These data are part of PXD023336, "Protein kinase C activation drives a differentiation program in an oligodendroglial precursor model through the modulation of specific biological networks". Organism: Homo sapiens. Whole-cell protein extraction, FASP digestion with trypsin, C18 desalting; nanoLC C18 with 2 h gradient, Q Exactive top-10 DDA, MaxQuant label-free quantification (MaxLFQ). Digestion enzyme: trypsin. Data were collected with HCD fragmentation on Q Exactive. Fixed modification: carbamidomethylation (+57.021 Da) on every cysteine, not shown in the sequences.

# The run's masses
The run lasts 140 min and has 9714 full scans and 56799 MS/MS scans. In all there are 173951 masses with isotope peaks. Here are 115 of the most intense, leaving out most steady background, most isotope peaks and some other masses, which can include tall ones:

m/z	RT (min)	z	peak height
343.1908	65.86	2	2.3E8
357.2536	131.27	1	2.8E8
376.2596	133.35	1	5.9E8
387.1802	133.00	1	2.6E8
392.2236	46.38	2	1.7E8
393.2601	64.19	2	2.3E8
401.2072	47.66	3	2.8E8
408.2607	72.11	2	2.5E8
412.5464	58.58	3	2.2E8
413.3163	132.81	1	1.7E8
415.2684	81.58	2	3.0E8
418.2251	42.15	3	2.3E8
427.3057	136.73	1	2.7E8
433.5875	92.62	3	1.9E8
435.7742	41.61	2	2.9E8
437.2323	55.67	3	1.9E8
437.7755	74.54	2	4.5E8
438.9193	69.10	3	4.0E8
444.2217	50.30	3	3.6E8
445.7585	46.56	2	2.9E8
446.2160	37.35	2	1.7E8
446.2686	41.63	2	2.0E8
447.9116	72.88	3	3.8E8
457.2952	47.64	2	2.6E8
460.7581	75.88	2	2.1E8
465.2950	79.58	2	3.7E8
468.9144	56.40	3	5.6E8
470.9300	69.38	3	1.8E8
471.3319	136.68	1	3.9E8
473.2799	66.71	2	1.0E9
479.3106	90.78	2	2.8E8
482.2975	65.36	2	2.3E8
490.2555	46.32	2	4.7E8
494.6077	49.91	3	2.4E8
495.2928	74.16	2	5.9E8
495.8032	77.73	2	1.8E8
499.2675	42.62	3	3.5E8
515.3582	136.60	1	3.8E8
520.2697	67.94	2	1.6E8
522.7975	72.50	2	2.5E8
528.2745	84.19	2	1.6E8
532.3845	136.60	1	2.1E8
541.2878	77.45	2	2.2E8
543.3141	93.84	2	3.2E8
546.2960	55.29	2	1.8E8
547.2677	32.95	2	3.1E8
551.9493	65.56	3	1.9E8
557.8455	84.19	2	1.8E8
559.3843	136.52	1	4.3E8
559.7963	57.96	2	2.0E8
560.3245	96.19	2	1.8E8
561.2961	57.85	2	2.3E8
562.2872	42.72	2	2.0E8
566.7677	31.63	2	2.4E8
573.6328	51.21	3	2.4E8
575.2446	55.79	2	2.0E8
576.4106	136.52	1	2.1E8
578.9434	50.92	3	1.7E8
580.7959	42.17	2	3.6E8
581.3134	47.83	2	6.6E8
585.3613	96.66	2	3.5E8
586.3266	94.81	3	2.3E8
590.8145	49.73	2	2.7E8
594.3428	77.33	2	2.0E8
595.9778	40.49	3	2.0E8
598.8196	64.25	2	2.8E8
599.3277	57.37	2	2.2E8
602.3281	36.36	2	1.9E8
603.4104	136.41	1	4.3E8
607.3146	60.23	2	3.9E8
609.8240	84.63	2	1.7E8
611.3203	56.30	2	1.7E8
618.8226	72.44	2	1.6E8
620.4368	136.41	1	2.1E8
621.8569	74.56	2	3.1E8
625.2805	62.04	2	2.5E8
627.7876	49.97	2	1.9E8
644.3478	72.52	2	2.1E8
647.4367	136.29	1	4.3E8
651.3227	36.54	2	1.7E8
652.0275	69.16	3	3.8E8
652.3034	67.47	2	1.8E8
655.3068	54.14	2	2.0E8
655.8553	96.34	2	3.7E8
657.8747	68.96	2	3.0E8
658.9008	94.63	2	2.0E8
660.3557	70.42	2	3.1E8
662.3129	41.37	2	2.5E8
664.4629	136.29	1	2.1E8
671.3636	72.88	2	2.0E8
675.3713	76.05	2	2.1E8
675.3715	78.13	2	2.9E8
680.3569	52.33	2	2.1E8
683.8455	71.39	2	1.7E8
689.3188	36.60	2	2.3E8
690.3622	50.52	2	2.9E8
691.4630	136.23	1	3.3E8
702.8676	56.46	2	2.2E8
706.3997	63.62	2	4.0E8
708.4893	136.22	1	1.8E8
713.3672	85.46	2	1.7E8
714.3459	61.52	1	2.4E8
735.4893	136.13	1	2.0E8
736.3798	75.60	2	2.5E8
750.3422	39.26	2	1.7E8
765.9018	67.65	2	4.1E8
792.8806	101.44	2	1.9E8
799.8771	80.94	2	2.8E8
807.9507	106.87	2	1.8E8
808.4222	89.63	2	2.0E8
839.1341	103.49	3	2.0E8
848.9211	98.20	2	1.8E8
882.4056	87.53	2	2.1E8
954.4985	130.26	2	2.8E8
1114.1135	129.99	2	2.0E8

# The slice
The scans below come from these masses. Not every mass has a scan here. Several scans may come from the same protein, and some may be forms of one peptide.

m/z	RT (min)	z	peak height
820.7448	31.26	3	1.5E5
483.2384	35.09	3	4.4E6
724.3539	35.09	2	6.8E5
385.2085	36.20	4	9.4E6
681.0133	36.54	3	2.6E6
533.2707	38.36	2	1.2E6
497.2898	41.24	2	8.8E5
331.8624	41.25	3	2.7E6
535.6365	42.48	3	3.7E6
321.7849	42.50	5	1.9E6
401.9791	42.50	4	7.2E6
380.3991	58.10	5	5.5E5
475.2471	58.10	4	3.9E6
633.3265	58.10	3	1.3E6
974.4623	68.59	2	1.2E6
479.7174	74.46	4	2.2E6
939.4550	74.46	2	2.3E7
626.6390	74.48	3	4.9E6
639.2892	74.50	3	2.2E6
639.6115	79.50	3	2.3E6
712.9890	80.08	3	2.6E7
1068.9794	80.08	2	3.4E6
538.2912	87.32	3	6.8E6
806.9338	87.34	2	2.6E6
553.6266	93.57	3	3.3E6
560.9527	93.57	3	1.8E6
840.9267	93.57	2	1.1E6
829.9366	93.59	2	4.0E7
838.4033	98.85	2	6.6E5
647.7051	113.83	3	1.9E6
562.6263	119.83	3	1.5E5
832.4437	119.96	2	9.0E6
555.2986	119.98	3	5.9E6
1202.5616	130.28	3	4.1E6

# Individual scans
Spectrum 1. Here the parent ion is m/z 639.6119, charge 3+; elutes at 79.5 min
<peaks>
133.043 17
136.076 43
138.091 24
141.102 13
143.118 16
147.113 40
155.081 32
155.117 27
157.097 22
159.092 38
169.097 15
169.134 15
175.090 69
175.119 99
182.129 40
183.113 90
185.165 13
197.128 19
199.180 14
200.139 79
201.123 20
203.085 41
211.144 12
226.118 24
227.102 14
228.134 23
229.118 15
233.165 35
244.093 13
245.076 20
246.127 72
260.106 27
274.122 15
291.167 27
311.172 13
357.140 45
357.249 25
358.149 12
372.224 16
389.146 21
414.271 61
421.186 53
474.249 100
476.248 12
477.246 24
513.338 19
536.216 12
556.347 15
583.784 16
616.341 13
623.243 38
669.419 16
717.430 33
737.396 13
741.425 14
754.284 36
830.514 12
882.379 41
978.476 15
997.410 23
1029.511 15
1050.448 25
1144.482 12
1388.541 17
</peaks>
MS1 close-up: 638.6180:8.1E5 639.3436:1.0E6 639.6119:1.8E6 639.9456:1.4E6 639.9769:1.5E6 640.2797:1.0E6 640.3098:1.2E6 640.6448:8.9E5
Peptide call: GVVCIDEFDKMSDMDR 99%
Source protein: DNA replication licensing factor MCM3 (MCM3, P25205)
Fragment matches: 133.043 immonium C(cam); 157.097 b2; 175.119 y1; 421.186 y3; 536.216 y4; 623.243 y5; 754.284 y6; 882.379 y7; 997.410 y8; 1144.482 y9; 1388.541 y11

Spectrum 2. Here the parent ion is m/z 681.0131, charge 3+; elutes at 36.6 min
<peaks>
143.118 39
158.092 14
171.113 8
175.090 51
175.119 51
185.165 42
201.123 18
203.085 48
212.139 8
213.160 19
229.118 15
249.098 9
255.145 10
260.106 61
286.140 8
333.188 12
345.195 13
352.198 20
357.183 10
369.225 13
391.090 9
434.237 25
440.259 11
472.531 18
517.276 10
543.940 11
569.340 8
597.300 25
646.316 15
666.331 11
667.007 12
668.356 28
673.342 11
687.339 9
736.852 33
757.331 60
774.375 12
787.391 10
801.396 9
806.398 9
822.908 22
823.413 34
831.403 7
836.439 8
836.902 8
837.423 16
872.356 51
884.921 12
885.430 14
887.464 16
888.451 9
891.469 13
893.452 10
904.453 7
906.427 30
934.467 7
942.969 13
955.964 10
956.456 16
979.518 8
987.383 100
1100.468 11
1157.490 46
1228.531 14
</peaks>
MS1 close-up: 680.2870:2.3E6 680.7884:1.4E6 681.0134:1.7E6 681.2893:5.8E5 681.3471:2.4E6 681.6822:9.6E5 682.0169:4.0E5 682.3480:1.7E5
Peptide call: unassigned

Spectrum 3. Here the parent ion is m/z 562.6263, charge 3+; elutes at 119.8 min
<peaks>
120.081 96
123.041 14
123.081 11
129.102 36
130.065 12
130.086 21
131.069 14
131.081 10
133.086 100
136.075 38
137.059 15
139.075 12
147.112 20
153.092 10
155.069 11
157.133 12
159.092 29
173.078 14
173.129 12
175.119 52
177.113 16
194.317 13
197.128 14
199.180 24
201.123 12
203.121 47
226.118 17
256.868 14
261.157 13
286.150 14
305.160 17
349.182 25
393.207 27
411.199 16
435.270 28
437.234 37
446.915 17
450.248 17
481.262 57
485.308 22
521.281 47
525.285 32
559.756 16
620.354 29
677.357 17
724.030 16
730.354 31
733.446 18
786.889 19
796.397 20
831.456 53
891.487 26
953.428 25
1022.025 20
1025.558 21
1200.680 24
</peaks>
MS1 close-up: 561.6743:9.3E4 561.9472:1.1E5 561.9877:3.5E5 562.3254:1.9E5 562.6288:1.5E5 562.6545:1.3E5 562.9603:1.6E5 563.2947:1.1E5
Peptide call: LLNNAFEELVAFQR with a sodium ion in place of a proton (+21.982 Da); the site is not settled 90%
Source protein: DNA replication licensing factor MCM3 (MCM3, P25205)
Fragment matches: 120.081 immonium F; 175.119 y1; 199.180 a2; 286.150 y2-NH3; 450.248 y3; 521.281 y4; 620.354 y5; 730.354 y12²⁺; 733.446 y6; 786.889 y13²⁺; 953.428 b8

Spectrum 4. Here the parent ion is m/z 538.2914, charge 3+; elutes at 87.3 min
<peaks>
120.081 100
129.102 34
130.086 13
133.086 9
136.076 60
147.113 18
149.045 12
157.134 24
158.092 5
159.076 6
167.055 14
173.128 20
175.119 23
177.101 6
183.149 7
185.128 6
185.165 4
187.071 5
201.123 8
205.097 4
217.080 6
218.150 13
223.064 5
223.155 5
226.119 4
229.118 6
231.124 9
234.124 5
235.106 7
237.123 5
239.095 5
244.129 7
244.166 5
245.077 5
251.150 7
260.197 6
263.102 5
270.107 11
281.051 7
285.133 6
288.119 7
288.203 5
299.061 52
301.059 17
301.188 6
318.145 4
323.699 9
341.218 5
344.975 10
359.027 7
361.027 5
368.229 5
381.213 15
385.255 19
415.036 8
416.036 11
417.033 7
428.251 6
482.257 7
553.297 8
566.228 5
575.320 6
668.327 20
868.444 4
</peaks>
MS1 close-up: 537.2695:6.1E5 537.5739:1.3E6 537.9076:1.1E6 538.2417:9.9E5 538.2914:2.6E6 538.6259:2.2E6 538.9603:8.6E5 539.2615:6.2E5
Peptide call: ALKDFVASIDATYAK 99%
Source protein: DNA replication licensing factor MCM3 (MCM3, P25205)
Fragment matches: 120.081 immonium F; 129.102 y1-H2O; 130.086 y1-NH3; 136.076 immonium Y; 147.113 y1; 157.134 a2; 159.076 internal AS; 185.128 b2; 187.071 internal DA; 201.123 y2-NH3; 218.150 y2; 229.118 internal ID; 235.106 internal YA; 244.129 internal KD; 263.102 internal DF; 270.107 internal DAT-H2O; 288.119 internal DAT; 381.213 y3; 428.251 b4; 482.257 y4; 553.297 y5; 575.320 b5; 668.327 y6; 868.444 y8

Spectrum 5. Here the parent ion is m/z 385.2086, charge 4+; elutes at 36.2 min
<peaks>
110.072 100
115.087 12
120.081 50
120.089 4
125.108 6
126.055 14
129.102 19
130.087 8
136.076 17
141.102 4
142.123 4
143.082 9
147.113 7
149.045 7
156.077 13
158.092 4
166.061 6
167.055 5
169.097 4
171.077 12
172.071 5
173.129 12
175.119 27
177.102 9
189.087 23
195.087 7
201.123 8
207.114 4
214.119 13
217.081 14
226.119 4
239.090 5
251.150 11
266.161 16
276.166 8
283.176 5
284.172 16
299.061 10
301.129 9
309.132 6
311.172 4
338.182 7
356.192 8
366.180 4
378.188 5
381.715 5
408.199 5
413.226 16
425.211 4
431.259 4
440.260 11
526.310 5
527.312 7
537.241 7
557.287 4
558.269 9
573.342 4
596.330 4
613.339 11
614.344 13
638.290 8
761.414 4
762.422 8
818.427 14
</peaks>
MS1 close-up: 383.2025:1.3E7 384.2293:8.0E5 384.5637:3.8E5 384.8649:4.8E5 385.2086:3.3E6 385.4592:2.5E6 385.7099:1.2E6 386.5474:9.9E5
Peptide call: VNALDNLGQTSLHR 60%; alternatively none of these 40%
Source protein: Poly [ADP-ribose] polymerase tankyrase-2 (TNKS2, Q9H2K2), if the peptide is right
Fragment matches: 110.072 immonium H; 158.092 y1-NH3; 175.119 y1; 214.119 b2; 338.182 internal SLH; 613.339 y5

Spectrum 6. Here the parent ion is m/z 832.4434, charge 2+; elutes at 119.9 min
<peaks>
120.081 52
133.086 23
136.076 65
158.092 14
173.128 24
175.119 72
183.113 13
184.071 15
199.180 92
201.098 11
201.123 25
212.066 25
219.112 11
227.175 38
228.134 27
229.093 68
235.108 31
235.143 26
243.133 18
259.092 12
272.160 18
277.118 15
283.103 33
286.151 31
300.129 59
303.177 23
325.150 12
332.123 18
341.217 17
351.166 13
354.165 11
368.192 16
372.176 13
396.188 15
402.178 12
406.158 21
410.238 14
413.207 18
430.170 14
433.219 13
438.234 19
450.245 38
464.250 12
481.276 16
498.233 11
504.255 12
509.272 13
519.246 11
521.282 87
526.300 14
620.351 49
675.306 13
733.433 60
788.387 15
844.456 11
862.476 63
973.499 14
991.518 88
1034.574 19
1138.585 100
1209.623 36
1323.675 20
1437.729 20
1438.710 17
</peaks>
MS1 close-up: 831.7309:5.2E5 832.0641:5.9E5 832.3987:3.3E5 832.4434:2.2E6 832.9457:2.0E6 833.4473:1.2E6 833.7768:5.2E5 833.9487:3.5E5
Against scan 3, the neutral mass is about 21.98 Da lighter. Shared peaks include scan 3's y1, y3, y4, y5 and y6.
Peptide call: LLNNAFEELVAFQR 99%
Source protein: DNA replication licensing factor MCM3 (MCM3, P25205)
Fragment matches: 120.081 immonium F; 158.092 y1-NH3; 175.119 y1; 199.180 a2; 201.098 internal NN-CO; 219.112 internal AF; 227.175 b2; 228.134 internal LN; 229.093 internal NN; 243.133 internal EL; 259.092 internal EE; 277.118 internal FE; 286.151 y2-NH3; 300.129 internal NNA; 303.177 y2; 341.217 b3; 354.165 internal EEL-H2O; 372.176 internal EEL; 406.158 internal FEE; 433.219 y3-NH3; 438.234 b4-NH3; 450.245 y3; 504.255 y4-NH3; 509.272 b5-NH3; 519.246 internal FEEL; 521.282 y4; 526.300 b5; 620.351 y5; 733.433 y6; 862.476 y7; 973.499 y8-H2O; 991.518 y8; 1138.585 y9; 1209.623 y10; 1323.675 y11

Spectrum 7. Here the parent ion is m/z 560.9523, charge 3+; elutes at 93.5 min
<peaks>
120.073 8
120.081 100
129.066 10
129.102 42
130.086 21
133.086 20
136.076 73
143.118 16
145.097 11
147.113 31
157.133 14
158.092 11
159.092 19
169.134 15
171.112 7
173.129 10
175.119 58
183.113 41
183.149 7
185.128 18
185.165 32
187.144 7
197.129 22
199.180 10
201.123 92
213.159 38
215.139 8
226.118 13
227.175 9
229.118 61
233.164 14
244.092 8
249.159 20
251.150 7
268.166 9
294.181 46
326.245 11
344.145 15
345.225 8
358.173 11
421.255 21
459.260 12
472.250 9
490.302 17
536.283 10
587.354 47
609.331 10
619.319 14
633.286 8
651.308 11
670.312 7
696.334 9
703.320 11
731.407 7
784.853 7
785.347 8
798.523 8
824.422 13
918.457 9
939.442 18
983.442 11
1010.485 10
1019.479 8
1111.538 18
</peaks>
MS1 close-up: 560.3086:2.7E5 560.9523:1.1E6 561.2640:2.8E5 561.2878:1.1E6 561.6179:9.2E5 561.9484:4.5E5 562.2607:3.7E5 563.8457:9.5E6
Peptide call: LDLDLTADSQPPVFK plus a sodium ion in place of a proton (+21.982 Da), site not determined 90%
Source protein: Transcription intermediary factor 1-beta (TRIM28, Q13263)
Fragment matches: 120.081 immonium F; 129.102 y1-H2O; 130.086 y1-NH3; 147.113 y1; 197.129 y3²⁺; 201.123 a2; 229.118 b2; 294.181 y2; 344.145 internal DLD; 490.302 y4; 587.354 y5; 1010.485 y9; 1111.538 y10

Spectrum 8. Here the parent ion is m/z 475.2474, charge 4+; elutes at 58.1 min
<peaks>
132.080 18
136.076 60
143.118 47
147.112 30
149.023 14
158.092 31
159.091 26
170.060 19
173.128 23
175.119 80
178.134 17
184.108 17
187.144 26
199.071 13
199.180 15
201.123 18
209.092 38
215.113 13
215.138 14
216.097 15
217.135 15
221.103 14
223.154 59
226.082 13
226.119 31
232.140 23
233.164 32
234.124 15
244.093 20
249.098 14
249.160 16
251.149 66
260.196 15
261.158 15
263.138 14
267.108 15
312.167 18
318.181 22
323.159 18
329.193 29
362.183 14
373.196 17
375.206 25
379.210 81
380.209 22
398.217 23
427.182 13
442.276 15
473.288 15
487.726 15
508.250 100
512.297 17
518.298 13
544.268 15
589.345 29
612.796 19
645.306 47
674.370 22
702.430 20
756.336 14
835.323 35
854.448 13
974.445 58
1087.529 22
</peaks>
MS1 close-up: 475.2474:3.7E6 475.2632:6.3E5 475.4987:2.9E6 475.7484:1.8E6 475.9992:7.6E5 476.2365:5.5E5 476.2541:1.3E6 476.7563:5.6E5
Peptide call: DKGIFLHLSNQHEFGR 99%
Source protein: Multifunctional procollagen lysine hydroxylase and glycosyltransferase LH3 (PLOD3, O60568)
Fragment matches: 158.092 y1-NH3; 175.119 y1; 215.113 y2-NH3; 226.119 b2-H2O; 232.140 y2; 318.181 internal GIF; 323.159 y5²⁺; 362.183 y3-NH3; 379.210 y3; 398.217 internal FLH; 487.726 y8²⁺; 508.250 y4; 544.268 y9²⁺; 612.796 y10²⁺; 645.306 y5; 756.336 y6-NH3; 974.445 y8; 1087.529 y9

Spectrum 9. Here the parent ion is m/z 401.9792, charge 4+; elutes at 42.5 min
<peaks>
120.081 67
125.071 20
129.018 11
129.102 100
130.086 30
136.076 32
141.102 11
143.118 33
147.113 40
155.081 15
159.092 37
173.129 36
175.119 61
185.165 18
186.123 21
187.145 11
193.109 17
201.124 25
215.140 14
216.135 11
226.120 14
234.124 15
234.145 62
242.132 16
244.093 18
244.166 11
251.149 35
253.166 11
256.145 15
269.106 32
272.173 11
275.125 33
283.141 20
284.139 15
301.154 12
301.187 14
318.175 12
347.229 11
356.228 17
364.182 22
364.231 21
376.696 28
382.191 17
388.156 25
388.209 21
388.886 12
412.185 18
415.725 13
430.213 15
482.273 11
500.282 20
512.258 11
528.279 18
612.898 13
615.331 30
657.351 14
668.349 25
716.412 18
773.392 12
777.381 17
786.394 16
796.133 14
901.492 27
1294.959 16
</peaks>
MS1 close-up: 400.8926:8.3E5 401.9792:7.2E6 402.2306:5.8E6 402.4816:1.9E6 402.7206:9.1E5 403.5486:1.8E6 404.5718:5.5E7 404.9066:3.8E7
Peptide call: GKDQVVILHHMLSK 99%
Source protein: RNA cytidine acetyltransferase (NAT10, Q9H0A0)
Fragment matches: 129.102 y1-H2O; 130.086 y1-NH3; 147.113 y1; 186.123 b2; 216.135 y2-H2O; 234.145 y2; 283.141 b3-H2O; 301.154 b3; 347.229 y3; 376.696 y6²⁺; 382.191 internal HML; 388.209 internal LHH; 412.185 b4-NH3; 500.282 a5; 528.279 b5; 615.331 y5

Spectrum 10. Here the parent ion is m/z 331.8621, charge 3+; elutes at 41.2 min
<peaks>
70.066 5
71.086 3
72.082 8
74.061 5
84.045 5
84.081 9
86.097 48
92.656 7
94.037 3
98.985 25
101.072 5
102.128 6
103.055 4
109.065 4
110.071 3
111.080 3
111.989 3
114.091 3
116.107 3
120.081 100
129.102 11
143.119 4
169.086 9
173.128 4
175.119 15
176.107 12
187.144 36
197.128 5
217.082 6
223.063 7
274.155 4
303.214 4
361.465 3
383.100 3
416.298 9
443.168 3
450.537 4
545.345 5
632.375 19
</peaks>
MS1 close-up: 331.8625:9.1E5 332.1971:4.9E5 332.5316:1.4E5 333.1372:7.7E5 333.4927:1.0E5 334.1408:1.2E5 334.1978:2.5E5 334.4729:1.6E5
Peptide call: FTLSEIKR 98%
Source protein: Cyclin-dependent kinase 9 (CDK9, P50750)
Fragment matches: 74.061 immonium T; 84.045 immonium E-H2O; 84.081 immonium K-NH3; 86.097 immonium L/I; 120.081 immonium F; 175.119 y1; 217.082 internal SE; 303.214 y2; 416.298 y3; 545.345 y4; 632.375 y5

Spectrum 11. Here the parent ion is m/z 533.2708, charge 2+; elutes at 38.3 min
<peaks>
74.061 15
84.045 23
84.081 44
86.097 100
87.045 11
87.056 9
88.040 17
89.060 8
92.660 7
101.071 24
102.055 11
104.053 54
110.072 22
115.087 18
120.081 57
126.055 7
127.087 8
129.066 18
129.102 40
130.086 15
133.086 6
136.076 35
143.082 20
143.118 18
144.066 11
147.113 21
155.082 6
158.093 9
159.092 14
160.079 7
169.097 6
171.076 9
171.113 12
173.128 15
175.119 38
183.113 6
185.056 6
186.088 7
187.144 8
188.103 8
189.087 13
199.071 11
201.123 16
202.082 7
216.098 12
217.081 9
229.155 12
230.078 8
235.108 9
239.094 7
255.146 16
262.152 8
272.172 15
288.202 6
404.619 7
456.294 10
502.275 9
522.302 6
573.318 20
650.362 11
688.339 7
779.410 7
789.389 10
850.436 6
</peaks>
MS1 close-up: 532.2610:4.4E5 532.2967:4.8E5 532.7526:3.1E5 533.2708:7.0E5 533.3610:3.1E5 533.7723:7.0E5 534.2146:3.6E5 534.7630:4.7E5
Peptide call: NTAEQFLSR 99%
Source protein: DNA polymerase alpha catalytic subunit (POLA1, P09884)
Fragment matches: 74.061 immonium T; 84.045 immonium E-H2O; 86.097 immonium L/I; 87.056 a1; 101.071 immonium Q; 102.055 immonium E; 120.081 immonium F; 158.093 y1-NH3; 175.119 y1; 188.103 a2; 199.071 b2-NH3; 216.098 b2; 262.152 y2; 522.302 y4; 650.362 y5; 779.410 y6; 850.436 y7

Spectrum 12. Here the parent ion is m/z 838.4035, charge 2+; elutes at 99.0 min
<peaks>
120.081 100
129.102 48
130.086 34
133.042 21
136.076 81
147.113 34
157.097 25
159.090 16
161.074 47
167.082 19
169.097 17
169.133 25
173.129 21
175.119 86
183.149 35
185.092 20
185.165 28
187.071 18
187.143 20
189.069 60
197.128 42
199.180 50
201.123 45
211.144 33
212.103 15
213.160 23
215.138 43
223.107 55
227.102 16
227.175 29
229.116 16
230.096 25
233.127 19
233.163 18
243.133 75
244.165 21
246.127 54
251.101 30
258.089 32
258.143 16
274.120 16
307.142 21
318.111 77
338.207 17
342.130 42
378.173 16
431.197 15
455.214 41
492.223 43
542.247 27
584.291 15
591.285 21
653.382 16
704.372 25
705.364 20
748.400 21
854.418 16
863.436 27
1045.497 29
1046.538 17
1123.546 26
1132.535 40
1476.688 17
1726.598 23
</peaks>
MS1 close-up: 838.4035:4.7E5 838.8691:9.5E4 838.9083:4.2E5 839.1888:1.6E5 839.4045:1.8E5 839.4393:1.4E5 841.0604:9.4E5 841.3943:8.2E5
Peptide call: GMELLSPEDLVNACK 99%
Source protein: Vacuolar protein-sorting-associated protein 36 (VPS36, Q86VN1)
Fragment matches: 129.102 y1-H2O; 130.086 y1-NH3; 133.042 immonium C(cam); 147.113 y1; 161.074 a2; 189.069 b2; 307.142 y2; 318.111 b3; 342.130 internal PED; 378.173 y3; 431.197 b4; 455.214 internal PEDL; 492.223 y4; 591.285 y5; 704.372 y6; 1045.497 y9; 1132.535 y10

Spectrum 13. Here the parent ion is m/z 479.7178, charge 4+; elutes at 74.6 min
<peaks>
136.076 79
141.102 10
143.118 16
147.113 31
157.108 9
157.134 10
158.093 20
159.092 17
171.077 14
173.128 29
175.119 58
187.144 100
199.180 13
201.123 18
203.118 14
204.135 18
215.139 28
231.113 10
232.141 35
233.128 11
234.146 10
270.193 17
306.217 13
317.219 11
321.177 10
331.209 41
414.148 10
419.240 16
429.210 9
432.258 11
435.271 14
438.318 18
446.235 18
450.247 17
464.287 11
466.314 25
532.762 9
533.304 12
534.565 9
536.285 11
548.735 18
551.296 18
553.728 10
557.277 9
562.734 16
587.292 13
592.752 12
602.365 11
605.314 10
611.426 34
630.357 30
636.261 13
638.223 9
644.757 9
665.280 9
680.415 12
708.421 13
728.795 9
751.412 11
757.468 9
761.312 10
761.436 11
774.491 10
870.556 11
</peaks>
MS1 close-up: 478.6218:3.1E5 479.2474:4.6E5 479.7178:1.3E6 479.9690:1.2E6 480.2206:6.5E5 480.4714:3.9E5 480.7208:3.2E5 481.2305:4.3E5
Peptide call: LSPPYSSPQEFAQDVGR with a calcium ion in place of two protons (+37.947 Da) (unlocalised) 90%
Source protein: Transcription intermediary factor 1-beta (TRIM28, Q13263)
Fragment matches: 136.076 immonium Y; 157.108 y1-H2O; 158.093 y1-NH3; 173.128 a2; 175.119 y1; 201.123 b2; 232.141 y2; 331.209 y3; 429.210 y4-NH3; 446.235 y4; 592.752 y10²⁺; 636.261 y11²⁺; 761.312 y13²⁺

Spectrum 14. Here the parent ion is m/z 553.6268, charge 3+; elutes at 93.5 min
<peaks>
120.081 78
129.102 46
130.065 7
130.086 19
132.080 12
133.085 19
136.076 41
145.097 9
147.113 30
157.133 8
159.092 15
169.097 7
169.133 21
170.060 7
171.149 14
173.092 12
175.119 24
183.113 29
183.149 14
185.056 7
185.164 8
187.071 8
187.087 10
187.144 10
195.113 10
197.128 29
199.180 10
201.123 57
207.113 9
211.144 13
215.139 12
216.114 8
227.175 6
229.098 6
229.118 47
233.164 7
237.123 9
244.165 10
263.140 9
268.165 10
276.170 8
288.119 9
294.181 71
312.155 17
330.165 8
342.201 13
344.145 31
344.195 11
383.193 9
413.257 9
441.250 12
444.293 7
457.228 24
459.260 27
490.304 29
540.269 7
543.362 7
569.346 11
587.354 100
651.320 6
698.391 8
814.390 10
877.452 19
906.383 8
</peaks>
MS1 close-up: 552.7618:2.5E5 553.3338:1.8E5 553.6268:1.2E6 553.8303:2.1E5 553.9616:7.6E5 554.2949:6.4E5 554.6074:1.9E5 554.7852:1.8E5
Relative to scan 7, the neutral mass is about 21.98 Da lighter. The peaks in common include scan 7's b2, y1, y2, y3²⁺, y4 and y5.
Peptide call: LDLDLTADSQPPVFK 99%
Source protein: Transcription intermediary factor 1-beta (TRIM28, Q13263)
Fragment matches: 120.081 immonium F; 129.102 y1-H2O; 130.086 y1-NH3; 145.097 internal TA-CO; 147.113 y1; 173.092 internal TA; 187.071 internal AD; 187.144 internal LT-CO; 195.113 internal PP; 197.128 y3²⁺; 201.123 a2; 215.139 internal LT; 229.118 b2; 276.170 y2-H2O; 288.119 internal TAD; 294.181 y2; 312.155 internal DLT-H2O; 330.165 internal DLT; 342.201 b3; 344.145 internal DLD; 344.195 internal PVF; 441.250 internal PPVF; 457.228 b4; 490.304 y4; 587.354 y5; 698.391 y6-NH3

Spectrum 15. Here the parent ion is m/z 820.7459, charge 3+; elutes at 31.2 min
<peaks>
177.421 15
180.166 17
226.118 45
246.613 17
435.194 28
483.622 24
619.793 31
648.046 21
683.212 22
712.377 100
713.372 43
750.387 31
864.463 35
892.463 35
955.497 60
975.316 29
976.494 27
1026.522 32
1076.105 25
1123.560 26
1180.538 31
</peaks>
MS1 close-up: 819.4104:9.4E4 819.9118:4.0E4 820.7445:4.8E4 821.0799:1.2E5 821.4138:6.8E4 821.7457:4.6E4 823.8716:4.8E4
Peptide call: RPAPAQEAATEGPSAASGVPQTGPGR 60%; alternatively none of these 40%
Source protein: Melanoma-associated antigen D4 (MAGED4, Q96JG8), if the peptide is right
Fragment matches: 226.118 internal PQ; 712.377 y7; 750.387 b7; 864.463 a9; 892.463 b9; 955.497 y10; 976.494 b10-NH3; 1026.522 y11

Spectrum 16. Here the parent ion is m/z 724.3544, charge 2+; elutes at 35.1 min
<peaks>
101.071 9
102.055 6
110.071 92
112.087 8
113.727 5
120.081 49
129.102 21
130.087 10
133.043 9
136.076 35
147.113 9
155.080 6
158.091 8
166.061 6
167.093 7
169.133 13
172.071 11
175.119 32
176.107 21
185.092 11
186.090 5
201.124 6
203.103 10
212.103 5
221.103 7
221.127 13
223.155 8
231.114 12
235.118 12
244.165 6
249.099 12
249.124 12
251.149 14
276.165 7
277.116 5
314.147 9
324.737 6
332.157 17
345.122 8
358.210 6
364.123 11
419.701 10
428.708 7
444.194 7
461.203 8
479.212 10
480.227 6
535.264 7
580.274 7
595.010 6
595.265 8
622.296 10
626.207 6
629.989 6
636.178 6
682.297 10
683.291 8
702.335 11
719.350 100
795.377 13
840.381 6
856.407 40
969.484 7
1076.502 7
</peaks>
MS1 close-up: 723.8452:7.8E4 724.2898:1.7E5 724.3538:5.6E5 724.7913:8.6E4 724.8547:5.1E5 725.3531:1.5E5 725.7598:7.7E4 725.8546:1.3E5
Peptide call: FTTEIHPSCVTR 99%
Source protein: Ephrin type-A receptor 2 (EPHA2, P29317)
Fragment matches: 102.055 immonium E; 110.071 immonium H; 112.087 immonium R-NH3; 120.081 immonium F; 133.043 immonium C(cam); 158.091 y1-NH3; 175.119 y1; 185.092 internal PS; 201.124 internal VT; 203.103 internal TT; 221.127 a2; 223.155 internal IH-CO; 231.114 b2-H2O; 235.118 internal HP; 249.124 b2; 251.149 internal IH; 276.165 y2; 332.157 b3-H2O; 345.122 internal PSC; 358.210 y3-NH3; 419.701 y7-H2O²⁺; 428.708 y7²⁺; 461.203 b4-H2O; 479.212 b4; 535.264 y4; 622.296 y5; 719.350 y6; 856.407 y7; 969.484 y8

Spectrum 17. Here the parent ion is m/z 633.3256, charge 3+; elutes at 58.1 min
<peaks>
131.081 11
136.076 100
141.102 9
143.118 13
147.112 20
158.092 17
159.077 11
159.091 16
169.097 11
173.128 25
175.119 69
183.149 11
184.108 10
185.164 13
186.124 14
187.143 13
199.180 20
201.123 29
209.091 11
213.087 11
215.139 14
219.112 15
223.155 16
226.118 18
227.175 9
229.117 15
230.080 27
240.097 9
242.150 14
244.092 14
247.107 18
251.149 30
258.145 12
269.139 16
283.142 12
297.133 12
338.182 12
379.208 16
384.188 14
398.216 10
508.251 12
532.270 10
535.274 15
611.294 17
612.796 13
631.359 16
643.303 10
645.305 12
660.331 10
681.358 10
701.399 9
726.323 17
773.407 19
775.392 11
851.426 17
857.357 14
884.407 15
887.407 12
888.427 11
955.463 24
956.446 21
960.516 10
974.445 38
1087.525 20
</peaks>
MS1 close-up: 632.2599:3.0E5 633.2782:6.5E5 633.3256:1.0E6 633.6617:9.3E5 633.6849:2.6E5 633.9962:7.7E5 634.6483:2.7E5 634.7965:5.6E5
The same neutral mass as scan 8, in a different charge state and at about the same time. Recurring here: scan 8's y1, y3, y4, y5, y8, y9 and y10²⁺.
Peptide call: DKGIFLHLSNQHEFGR 99%
Source protein: Multifunctional procollagen lysine hydroxylase and glycosyltransferase LH3 (PLOD3, O60568)
Fragment matches: 158.092 y1-NH3; 175.119 y1; 226.118 b2-H2O; 283.142 b3-H2O; 338.182 internal HLS; 379.208 y3; 398.216 internal FLH; 508.251 y4; 612.796 y10²⁺; 645.305 y5; 660.331 y11-H2O²⁺; 887.407 y7; 974.445 y8; 1087.525 y9

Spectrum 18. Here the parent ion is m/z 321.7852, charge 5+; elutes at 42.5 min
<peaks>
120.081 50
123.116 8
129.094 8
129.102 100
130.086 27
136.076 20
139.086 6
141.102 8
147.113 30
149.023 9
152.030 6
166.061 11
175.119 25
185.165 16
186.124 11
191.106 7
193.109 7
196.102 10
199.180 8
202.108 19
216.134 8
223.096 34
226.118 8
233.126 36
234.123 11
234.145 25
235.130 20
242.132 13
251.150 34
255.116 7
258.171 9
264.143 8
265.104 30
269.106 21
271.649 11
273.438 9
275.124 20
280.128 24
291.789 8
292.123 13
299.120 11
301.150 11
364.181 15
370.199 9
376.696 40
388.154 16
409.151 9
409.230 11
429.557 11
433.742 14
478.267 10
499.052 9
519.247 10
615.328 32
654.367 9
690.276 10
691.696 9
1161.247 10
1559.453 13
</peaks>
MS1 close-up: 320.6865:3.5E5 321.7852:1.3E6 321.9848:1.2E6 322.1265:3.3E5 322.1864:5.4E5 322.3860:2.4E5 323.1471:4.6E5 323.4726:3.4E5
The same neutral mass as scan 9, in a different charge state and at about the same time. Recurring here: scan 9's b2, b3, y1, y2, y5 and y6²⁺.
Peptide call: GKDQVVILHHMLSK 99%
Source protein: RNA cytidine acetyltransferase (NAT10, Q9H0A0)
Fragment matches: 129.102 y1-H2O; 130.086 y1-NH3; 147.113 y1; 186.124 b2; 216.134 y2-H2O; 234.145 y2; 301.150 b3; 376.696 y6²⁺; 478.267 y4; 615.328 y5

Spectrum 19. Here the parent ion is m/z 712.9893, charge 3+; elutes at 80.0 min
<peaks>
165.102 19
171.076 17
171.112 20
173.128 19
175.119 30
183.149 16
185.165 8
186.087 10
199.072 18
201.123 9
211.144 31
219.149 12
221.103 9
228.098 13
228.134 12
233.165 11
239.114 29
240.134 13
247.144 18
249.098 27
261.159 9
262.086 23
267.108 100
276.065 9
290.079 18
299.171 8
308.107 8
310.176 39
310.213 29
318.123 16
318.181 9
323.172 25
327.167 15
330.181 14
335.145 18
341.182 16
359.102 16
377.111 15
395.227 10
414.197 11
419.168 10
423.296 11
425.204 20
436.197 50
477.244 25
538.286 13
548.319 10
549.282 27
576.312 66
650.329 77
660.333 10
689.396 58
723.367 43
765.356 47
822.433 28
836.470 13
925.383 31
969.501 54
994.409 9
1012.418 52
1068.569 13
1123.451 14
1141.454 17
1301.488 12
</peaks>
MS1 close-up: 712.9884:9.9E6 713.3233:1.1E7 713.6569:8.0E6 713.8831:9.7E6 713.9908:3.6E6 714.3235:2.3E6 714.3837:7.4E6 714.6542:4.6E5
Peptide call: HEPLVLFCESCDTLTCR 99%
Source protein: Transcription intermediary factor 1-beta (TRIM28, Q13263)
Fragment matches: 175.119 y1; 183.149 internal PL-CO; 211.144 internal PL; 233.165 internal LF-CO; 239.114 a2; 249.098 b2-H2O; 261.159 internal LF; 262.086 internal TC; 267.108 b2; 276.065 internal CD; 290.079 internal CE; 308.107 internal FC; 310.213 internal PLV; 318.123 y2-NH3; 335.145 y2; 359.102 internal CES-H2O; 377.111 internal CES; 419.168 y3-NH3; 423.296 internal PLVL; 436.197 y3; 477.244 b4; 548.319 a5; 549.282 y4; 576.312 b5; 650.329 y5; 689.396 b6; 765.356 y6; 836.470 b7; 925.383 y7; 994.409 y8-H2O; 1012.418 y8; 1123.451 y9-H2O; 1141.454 y9; 1301.488 y10
Probably co-isolated: LGSTVFVANLDYK (2+), giving 171.112 b2; 310.176 y2; 425.204 y3; 538.286 y4; 723.367 y6; 822.433 y7; 969.501 y8; 1068.569 y9

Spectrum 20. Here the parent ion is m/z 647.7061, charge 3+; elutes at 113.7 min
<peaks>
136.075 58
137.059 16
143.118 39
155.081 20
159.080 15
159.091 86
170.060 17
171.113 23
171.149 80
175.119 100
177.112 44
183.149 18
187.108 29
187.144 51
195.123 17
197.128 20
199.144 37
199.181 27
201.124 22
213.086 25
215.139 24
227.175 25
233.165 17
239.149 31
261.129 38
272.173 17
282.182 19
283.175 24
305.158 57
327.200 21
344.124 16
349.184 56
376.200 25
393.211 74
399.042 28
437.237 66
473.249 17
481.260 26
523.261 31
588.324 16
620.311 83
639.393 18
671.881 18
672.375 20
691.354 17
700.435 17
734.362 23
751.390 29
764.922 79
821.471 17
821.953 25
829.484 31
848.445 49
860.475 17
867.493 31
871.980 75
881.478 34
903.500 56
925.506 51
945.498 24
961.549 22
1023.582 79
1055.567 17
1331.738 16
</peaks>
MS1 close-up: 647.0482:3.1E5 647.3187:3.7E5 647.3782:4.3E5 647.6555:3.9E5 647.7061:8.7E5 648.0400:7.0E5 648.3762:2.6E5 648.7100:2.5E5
Peptide call: VVTLWYRPPELLLGER 99%
Source protein: Cyclin-dependent kinase 9 (CDK9, P50750)
Fragment matches: 136.075 immonium Y; 159.091 immonium W; 171.149 a2; 175.119 y1; 199.144 b2; 282.182 b3-H2O; 437.237 internal PPEL; 671.881 y11²⁺; 700.435 y6; 764.922 y12²⁺; 821.471 y13²⁺; 829.484 y7; 871.980 y14²⁺; 1023.582 y9

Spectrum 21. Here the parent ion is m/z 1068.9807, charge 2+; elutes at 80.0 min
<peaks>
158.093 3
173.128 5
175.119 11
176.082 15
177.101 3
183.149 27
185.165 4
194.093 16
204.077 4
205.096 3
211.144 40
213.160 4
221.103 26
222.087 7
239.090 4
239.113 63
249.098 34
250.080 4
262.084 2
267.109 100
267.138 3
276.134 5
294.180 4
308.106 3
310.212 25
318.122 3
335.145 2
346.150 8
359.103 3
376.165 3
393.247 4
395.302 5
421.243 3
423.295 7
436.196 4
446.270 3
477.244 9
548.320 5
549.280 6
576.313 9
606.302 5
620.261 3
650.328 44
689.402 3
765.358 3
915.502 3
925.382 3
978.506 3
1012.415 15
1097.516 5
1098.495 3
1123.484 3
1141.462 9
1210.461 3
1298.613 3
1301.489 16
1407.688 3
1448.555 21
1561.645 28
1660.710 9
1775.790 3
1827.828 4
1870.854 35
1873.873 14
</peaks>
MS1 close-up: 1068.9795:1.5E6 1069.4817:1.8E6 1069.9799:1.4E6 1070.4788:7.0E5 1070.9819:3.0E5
Same neutral mass as scan 19, at another charge and at about the same time. Recurring here: that scan's y3, y4, y5, y6, y7, y8, y9 and y10.
Peptide call: HEPLVLFCESCDTLTCR 99%
Source protein: Transcription intermediary factor 1-beta (TRIM28, Q13263)
Fragment matches: 158.093 y1-NH3; 175.119 y1; 183.149 internal PL-CO; 185.165 internal LV-CO; 211.144 internal PL; 213.160 internal LV; 239.113 a2; 249.098 b2-H2O; 262.084 internal TC; 267.109 b2; 308.106 internal FC; 310.212 internal PLV; 318.122 y2-NH3; 335.145 y2; 346.150 b3-H2O; 423.295 internal PLVL; 436.196 y3; 477.244 b4; 548.320 a5; 549.280 y4; 576.313 b5; 650.328 y5; 689.402 b6; 765.358 y6; 925.382 y7; 1012.415 y8; 1141.462 y9; 1301.489 y10; 1448.555 y11; 1561.645 y12; 1660.710 y13; 1870.854 y15

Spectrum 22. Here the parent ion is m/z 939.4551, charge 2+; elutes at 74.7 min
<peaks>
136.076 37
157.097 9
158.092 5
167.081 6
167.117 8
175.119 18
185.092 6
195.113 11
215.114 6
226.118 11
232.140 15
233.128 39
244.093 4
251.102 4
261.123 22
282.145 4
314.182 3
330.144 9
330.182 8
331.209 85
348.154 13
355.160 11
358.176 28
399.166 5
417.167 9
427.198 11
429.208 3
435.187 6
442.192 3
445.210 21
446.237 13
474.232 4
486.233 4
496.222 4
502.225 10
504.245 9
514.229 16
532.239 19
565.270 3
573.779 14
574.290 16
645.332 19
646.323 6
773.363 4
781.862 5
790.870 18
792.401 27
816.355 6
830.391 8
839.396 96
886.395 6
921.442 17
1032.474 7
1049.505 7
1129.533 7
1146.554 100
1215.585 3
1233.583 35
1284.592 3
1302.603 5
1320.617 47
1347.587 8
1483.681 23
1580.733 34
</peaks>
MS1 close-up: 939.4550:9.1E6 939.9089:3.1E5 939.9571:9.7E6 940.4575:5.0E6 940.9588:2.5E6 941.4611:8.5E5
Compared with scan 13, the neutral mass is about 37.95 Da lighter. Shared peaks include scan 13's y1, y2, y3 and y4. Shifted by that mass, divided by the ion's charge: scan 13's y10²⁺ to 573.779.
Peptide call: LSPPYSSPQEFAQDVGR 99%
Source protein: Transcription intermediary factor 1-beta (TRIM28, Q13263)
Fragment matches: 136.076 immonium Y; 157.097 internal VG; 158.092 y1-NH3; 167.081 internal SP-H2O; 167.117 internal PP-CO; 175.119 y1; 185.092 internal SP; 195.113 internal PP; 215.114 y2-NH3; 226.118 internal PQ; 232.140 y2; 233.128 internal PY-CO; 244.093 internal QD; 251.102 internal YS; 261.123 internal PY; 282.145 internal SPP; 314.182 y3-NH3; 330.144 internal PYS-H2O; 331.209 y3; 348.154 internal PYS; 355.160 internal PQE; 358.176 internal PPY; 429.208 y4-NH3; 435.187 internal PYSS; 442.192 internal SPQE; 445.210 internal SPPY; 446.237 y4; 532.239 internal PPYSS; 565.270 y10-NH3²⁺; 573.779 y10²⁺; 574.290 y5; 781.862 y14-H2O²⁺; 790.870 y14²⁺; 792.401 y7; 830.391 y15-H2O²⁺; 839.396 y15²⁺; 921.442 y8; 1032.474 y9-NH3; 1049.505 y9; 1129.533 y10-NH3; 1146.554 y10; 1233.583 b11; 1302.603 y12-H2O; 1320.617 y12; 1483.681 y13; 1580.733 y14

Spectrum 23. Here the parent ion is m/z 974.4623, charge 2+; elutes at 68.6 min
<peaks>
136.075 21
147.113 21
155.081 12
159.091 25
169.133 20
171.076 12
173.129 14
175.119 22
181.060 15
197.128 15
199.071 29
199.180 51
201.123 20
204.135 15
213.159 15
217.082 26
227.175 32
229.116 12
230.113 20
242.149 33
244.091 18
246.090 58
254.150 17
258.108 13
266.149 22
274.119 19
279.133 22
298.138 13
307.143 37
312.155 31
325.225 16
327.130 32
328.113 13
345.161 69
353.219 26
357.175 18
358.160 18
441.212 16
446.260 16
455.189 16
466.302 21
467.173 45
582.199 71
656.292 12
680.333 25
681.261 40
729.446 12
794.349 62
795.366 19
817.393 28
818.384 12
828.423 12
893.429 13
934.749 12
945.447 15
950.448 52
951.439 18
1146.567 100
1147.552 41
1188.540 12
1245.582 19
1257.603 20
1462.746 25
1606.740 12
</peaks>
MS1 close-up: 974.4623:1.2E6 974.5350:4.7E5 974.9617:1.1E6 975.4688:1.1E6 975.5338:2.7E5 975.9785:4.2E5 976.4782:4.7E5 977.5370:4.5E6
Peptide call: ESLQDTQPVGVLVDCCK 99%
Source protein: RNA cytidine acetyltransferase (NAT10, Q9H0A0)
Fragment matches: 147.113 y1; 199.071 b2-H2O; 217.082 b2; 254.150 internal PVG; 307.143 y2; 312.155 b3-H2O; 353.219 internal PVGV; 357.175 internal LQD; 466.302 internal PVGVL; 467.173 y3; 582.199 y4; 656.292 b6-H2O; 681.261 y5; 794.349 y6; 893.429 y7; 950.448 y8; 1146.567 y10; 1257.603 y11-NH3

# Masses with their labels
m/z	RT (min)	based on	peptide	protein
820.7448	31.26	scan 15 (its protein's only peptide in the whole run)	RPAPAQEAATEGPSAASGVPQTGPGR (uncertain)	MAGED4, if the peptide is right (rests on one peptide)
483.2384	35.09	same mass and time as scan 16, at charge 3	FTTEIHPSCVTR	EPHA2
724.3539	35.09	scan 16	FTTEIHPSCVTR	EPHA2
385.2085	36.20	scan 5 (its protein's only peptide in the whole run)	VNALDNLGQTSLHR (uncertain)	TNKS2, if the peptide is right (rests on one peptide)
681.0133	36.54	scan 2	unknown	-
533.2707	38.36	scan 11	NTAEQFLSR	POLA1
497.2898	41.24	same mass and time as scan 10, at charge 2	FTLSEIKR	CDK9
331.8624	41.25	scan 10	FTLSEIKR	CDK9
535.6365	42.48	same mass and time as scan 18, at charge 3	GKDQVVILHHMLSK	NAT10
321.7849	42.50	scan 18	GKDQVVILHHMLSK	NAT10
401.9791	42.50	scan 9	GKDQVVILHHMLSK	NAT10
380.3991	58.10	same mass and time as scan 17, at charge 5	DKGIFLHLSNQHEFGR	PLOD3
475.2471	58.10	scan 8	DKGIFLHLSNQHEFGR	PLOD3
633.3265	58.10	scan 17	DKGIFLHLSNQHEFGR	PLOD3
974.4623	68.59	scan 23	ESLQDTQPVGVLVDCCK	NAT10
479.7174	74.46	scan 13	LSPPYSSPQEFAQDVGR + a calcium ion in place of two protons (+37.947 Da) (site open)	TRIM28
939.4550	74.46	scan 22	LSPPYSSPQEFAQDVGR	TRIM28
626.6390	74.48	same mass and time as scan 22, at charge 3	LSPPYSSPQEFAQDVGR	TRIM28
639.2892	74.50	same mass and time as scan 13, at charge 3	LSPPYSSPQEFAQDVGR, carrying a calcium ion in place of two protons (+37.947 Da) at an undetermined site	TRIM28
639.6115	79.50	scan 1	GVVCIDEFDKMSDMDR	MCM3
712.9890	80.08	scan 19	HEPLVLFCESCDTLTCR	TRIM28
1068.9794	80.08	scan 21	HEPLVLFCESCDTLTCR	TRIM28
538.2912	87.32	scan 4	ALKDFVASIDATYAK	MCM3
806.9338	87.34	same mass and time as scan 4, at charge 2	ALKDFVASIDATYAK	MCM3
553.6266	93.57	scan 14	LDLDLTADSQPPVFK	TRIM28
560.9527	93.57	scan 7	LDLDLTADSQPPVFK plus a sodium ion in place of a proton (+21.982 Da), site not determined	TRIM28
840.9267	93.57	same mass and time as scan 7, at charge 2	LDLDLTADSQPPVFK + a sodium ion in place of a proton (+21.982 Da) (site open)	TRIM28
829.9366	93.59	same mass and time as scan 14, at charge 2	LDLDLTADSQPPVFK	TRIM28
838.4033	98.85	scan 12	GMELLSPEDLVNACK	VPS36
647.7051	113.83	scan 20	VVTLWYRPPELLLGER	CDK9
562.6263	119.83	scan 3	LLNNAFEELVAFQR and a sodium ion in place of a proton (+21.982 Da), position not fixed by the fragments	MCM3
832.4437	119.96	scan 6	LLNNAFEELVAFQR	MCM3
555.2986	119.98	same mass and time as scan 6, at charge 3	LLNNAFEELVAFQR	MCM3
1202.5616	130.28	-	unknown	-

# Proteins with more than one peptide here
- Scans 1, 3, 4 and 6: 3 peptides of DNA replication licensing factor MCM3 (MCM3, P25205). These scans cover residues 65-93 and 404-419 of its 808 residues.
- Scans 7, 13, 14, 19, 21 and 22: 3 peptides of Transcription intermediary factor 1-beta (TRIM28, Q13263). These scans cover residues 214-230, 493-507 and 751-767 of its 835 residues.
- Scans 9, 18 and 23: 2 peptides of RNA cytidine acetyltransferase (NAT10, Q9H0A0). These scans cover residues 33-46 and 240-256 of its 1025 residues.
- Scans 10 and 20: 2 peptides of Cyclin-dependent kinase 9 (CDK9, P50750). These scans cover residues 121-128 and 189-204 of its 372 residues.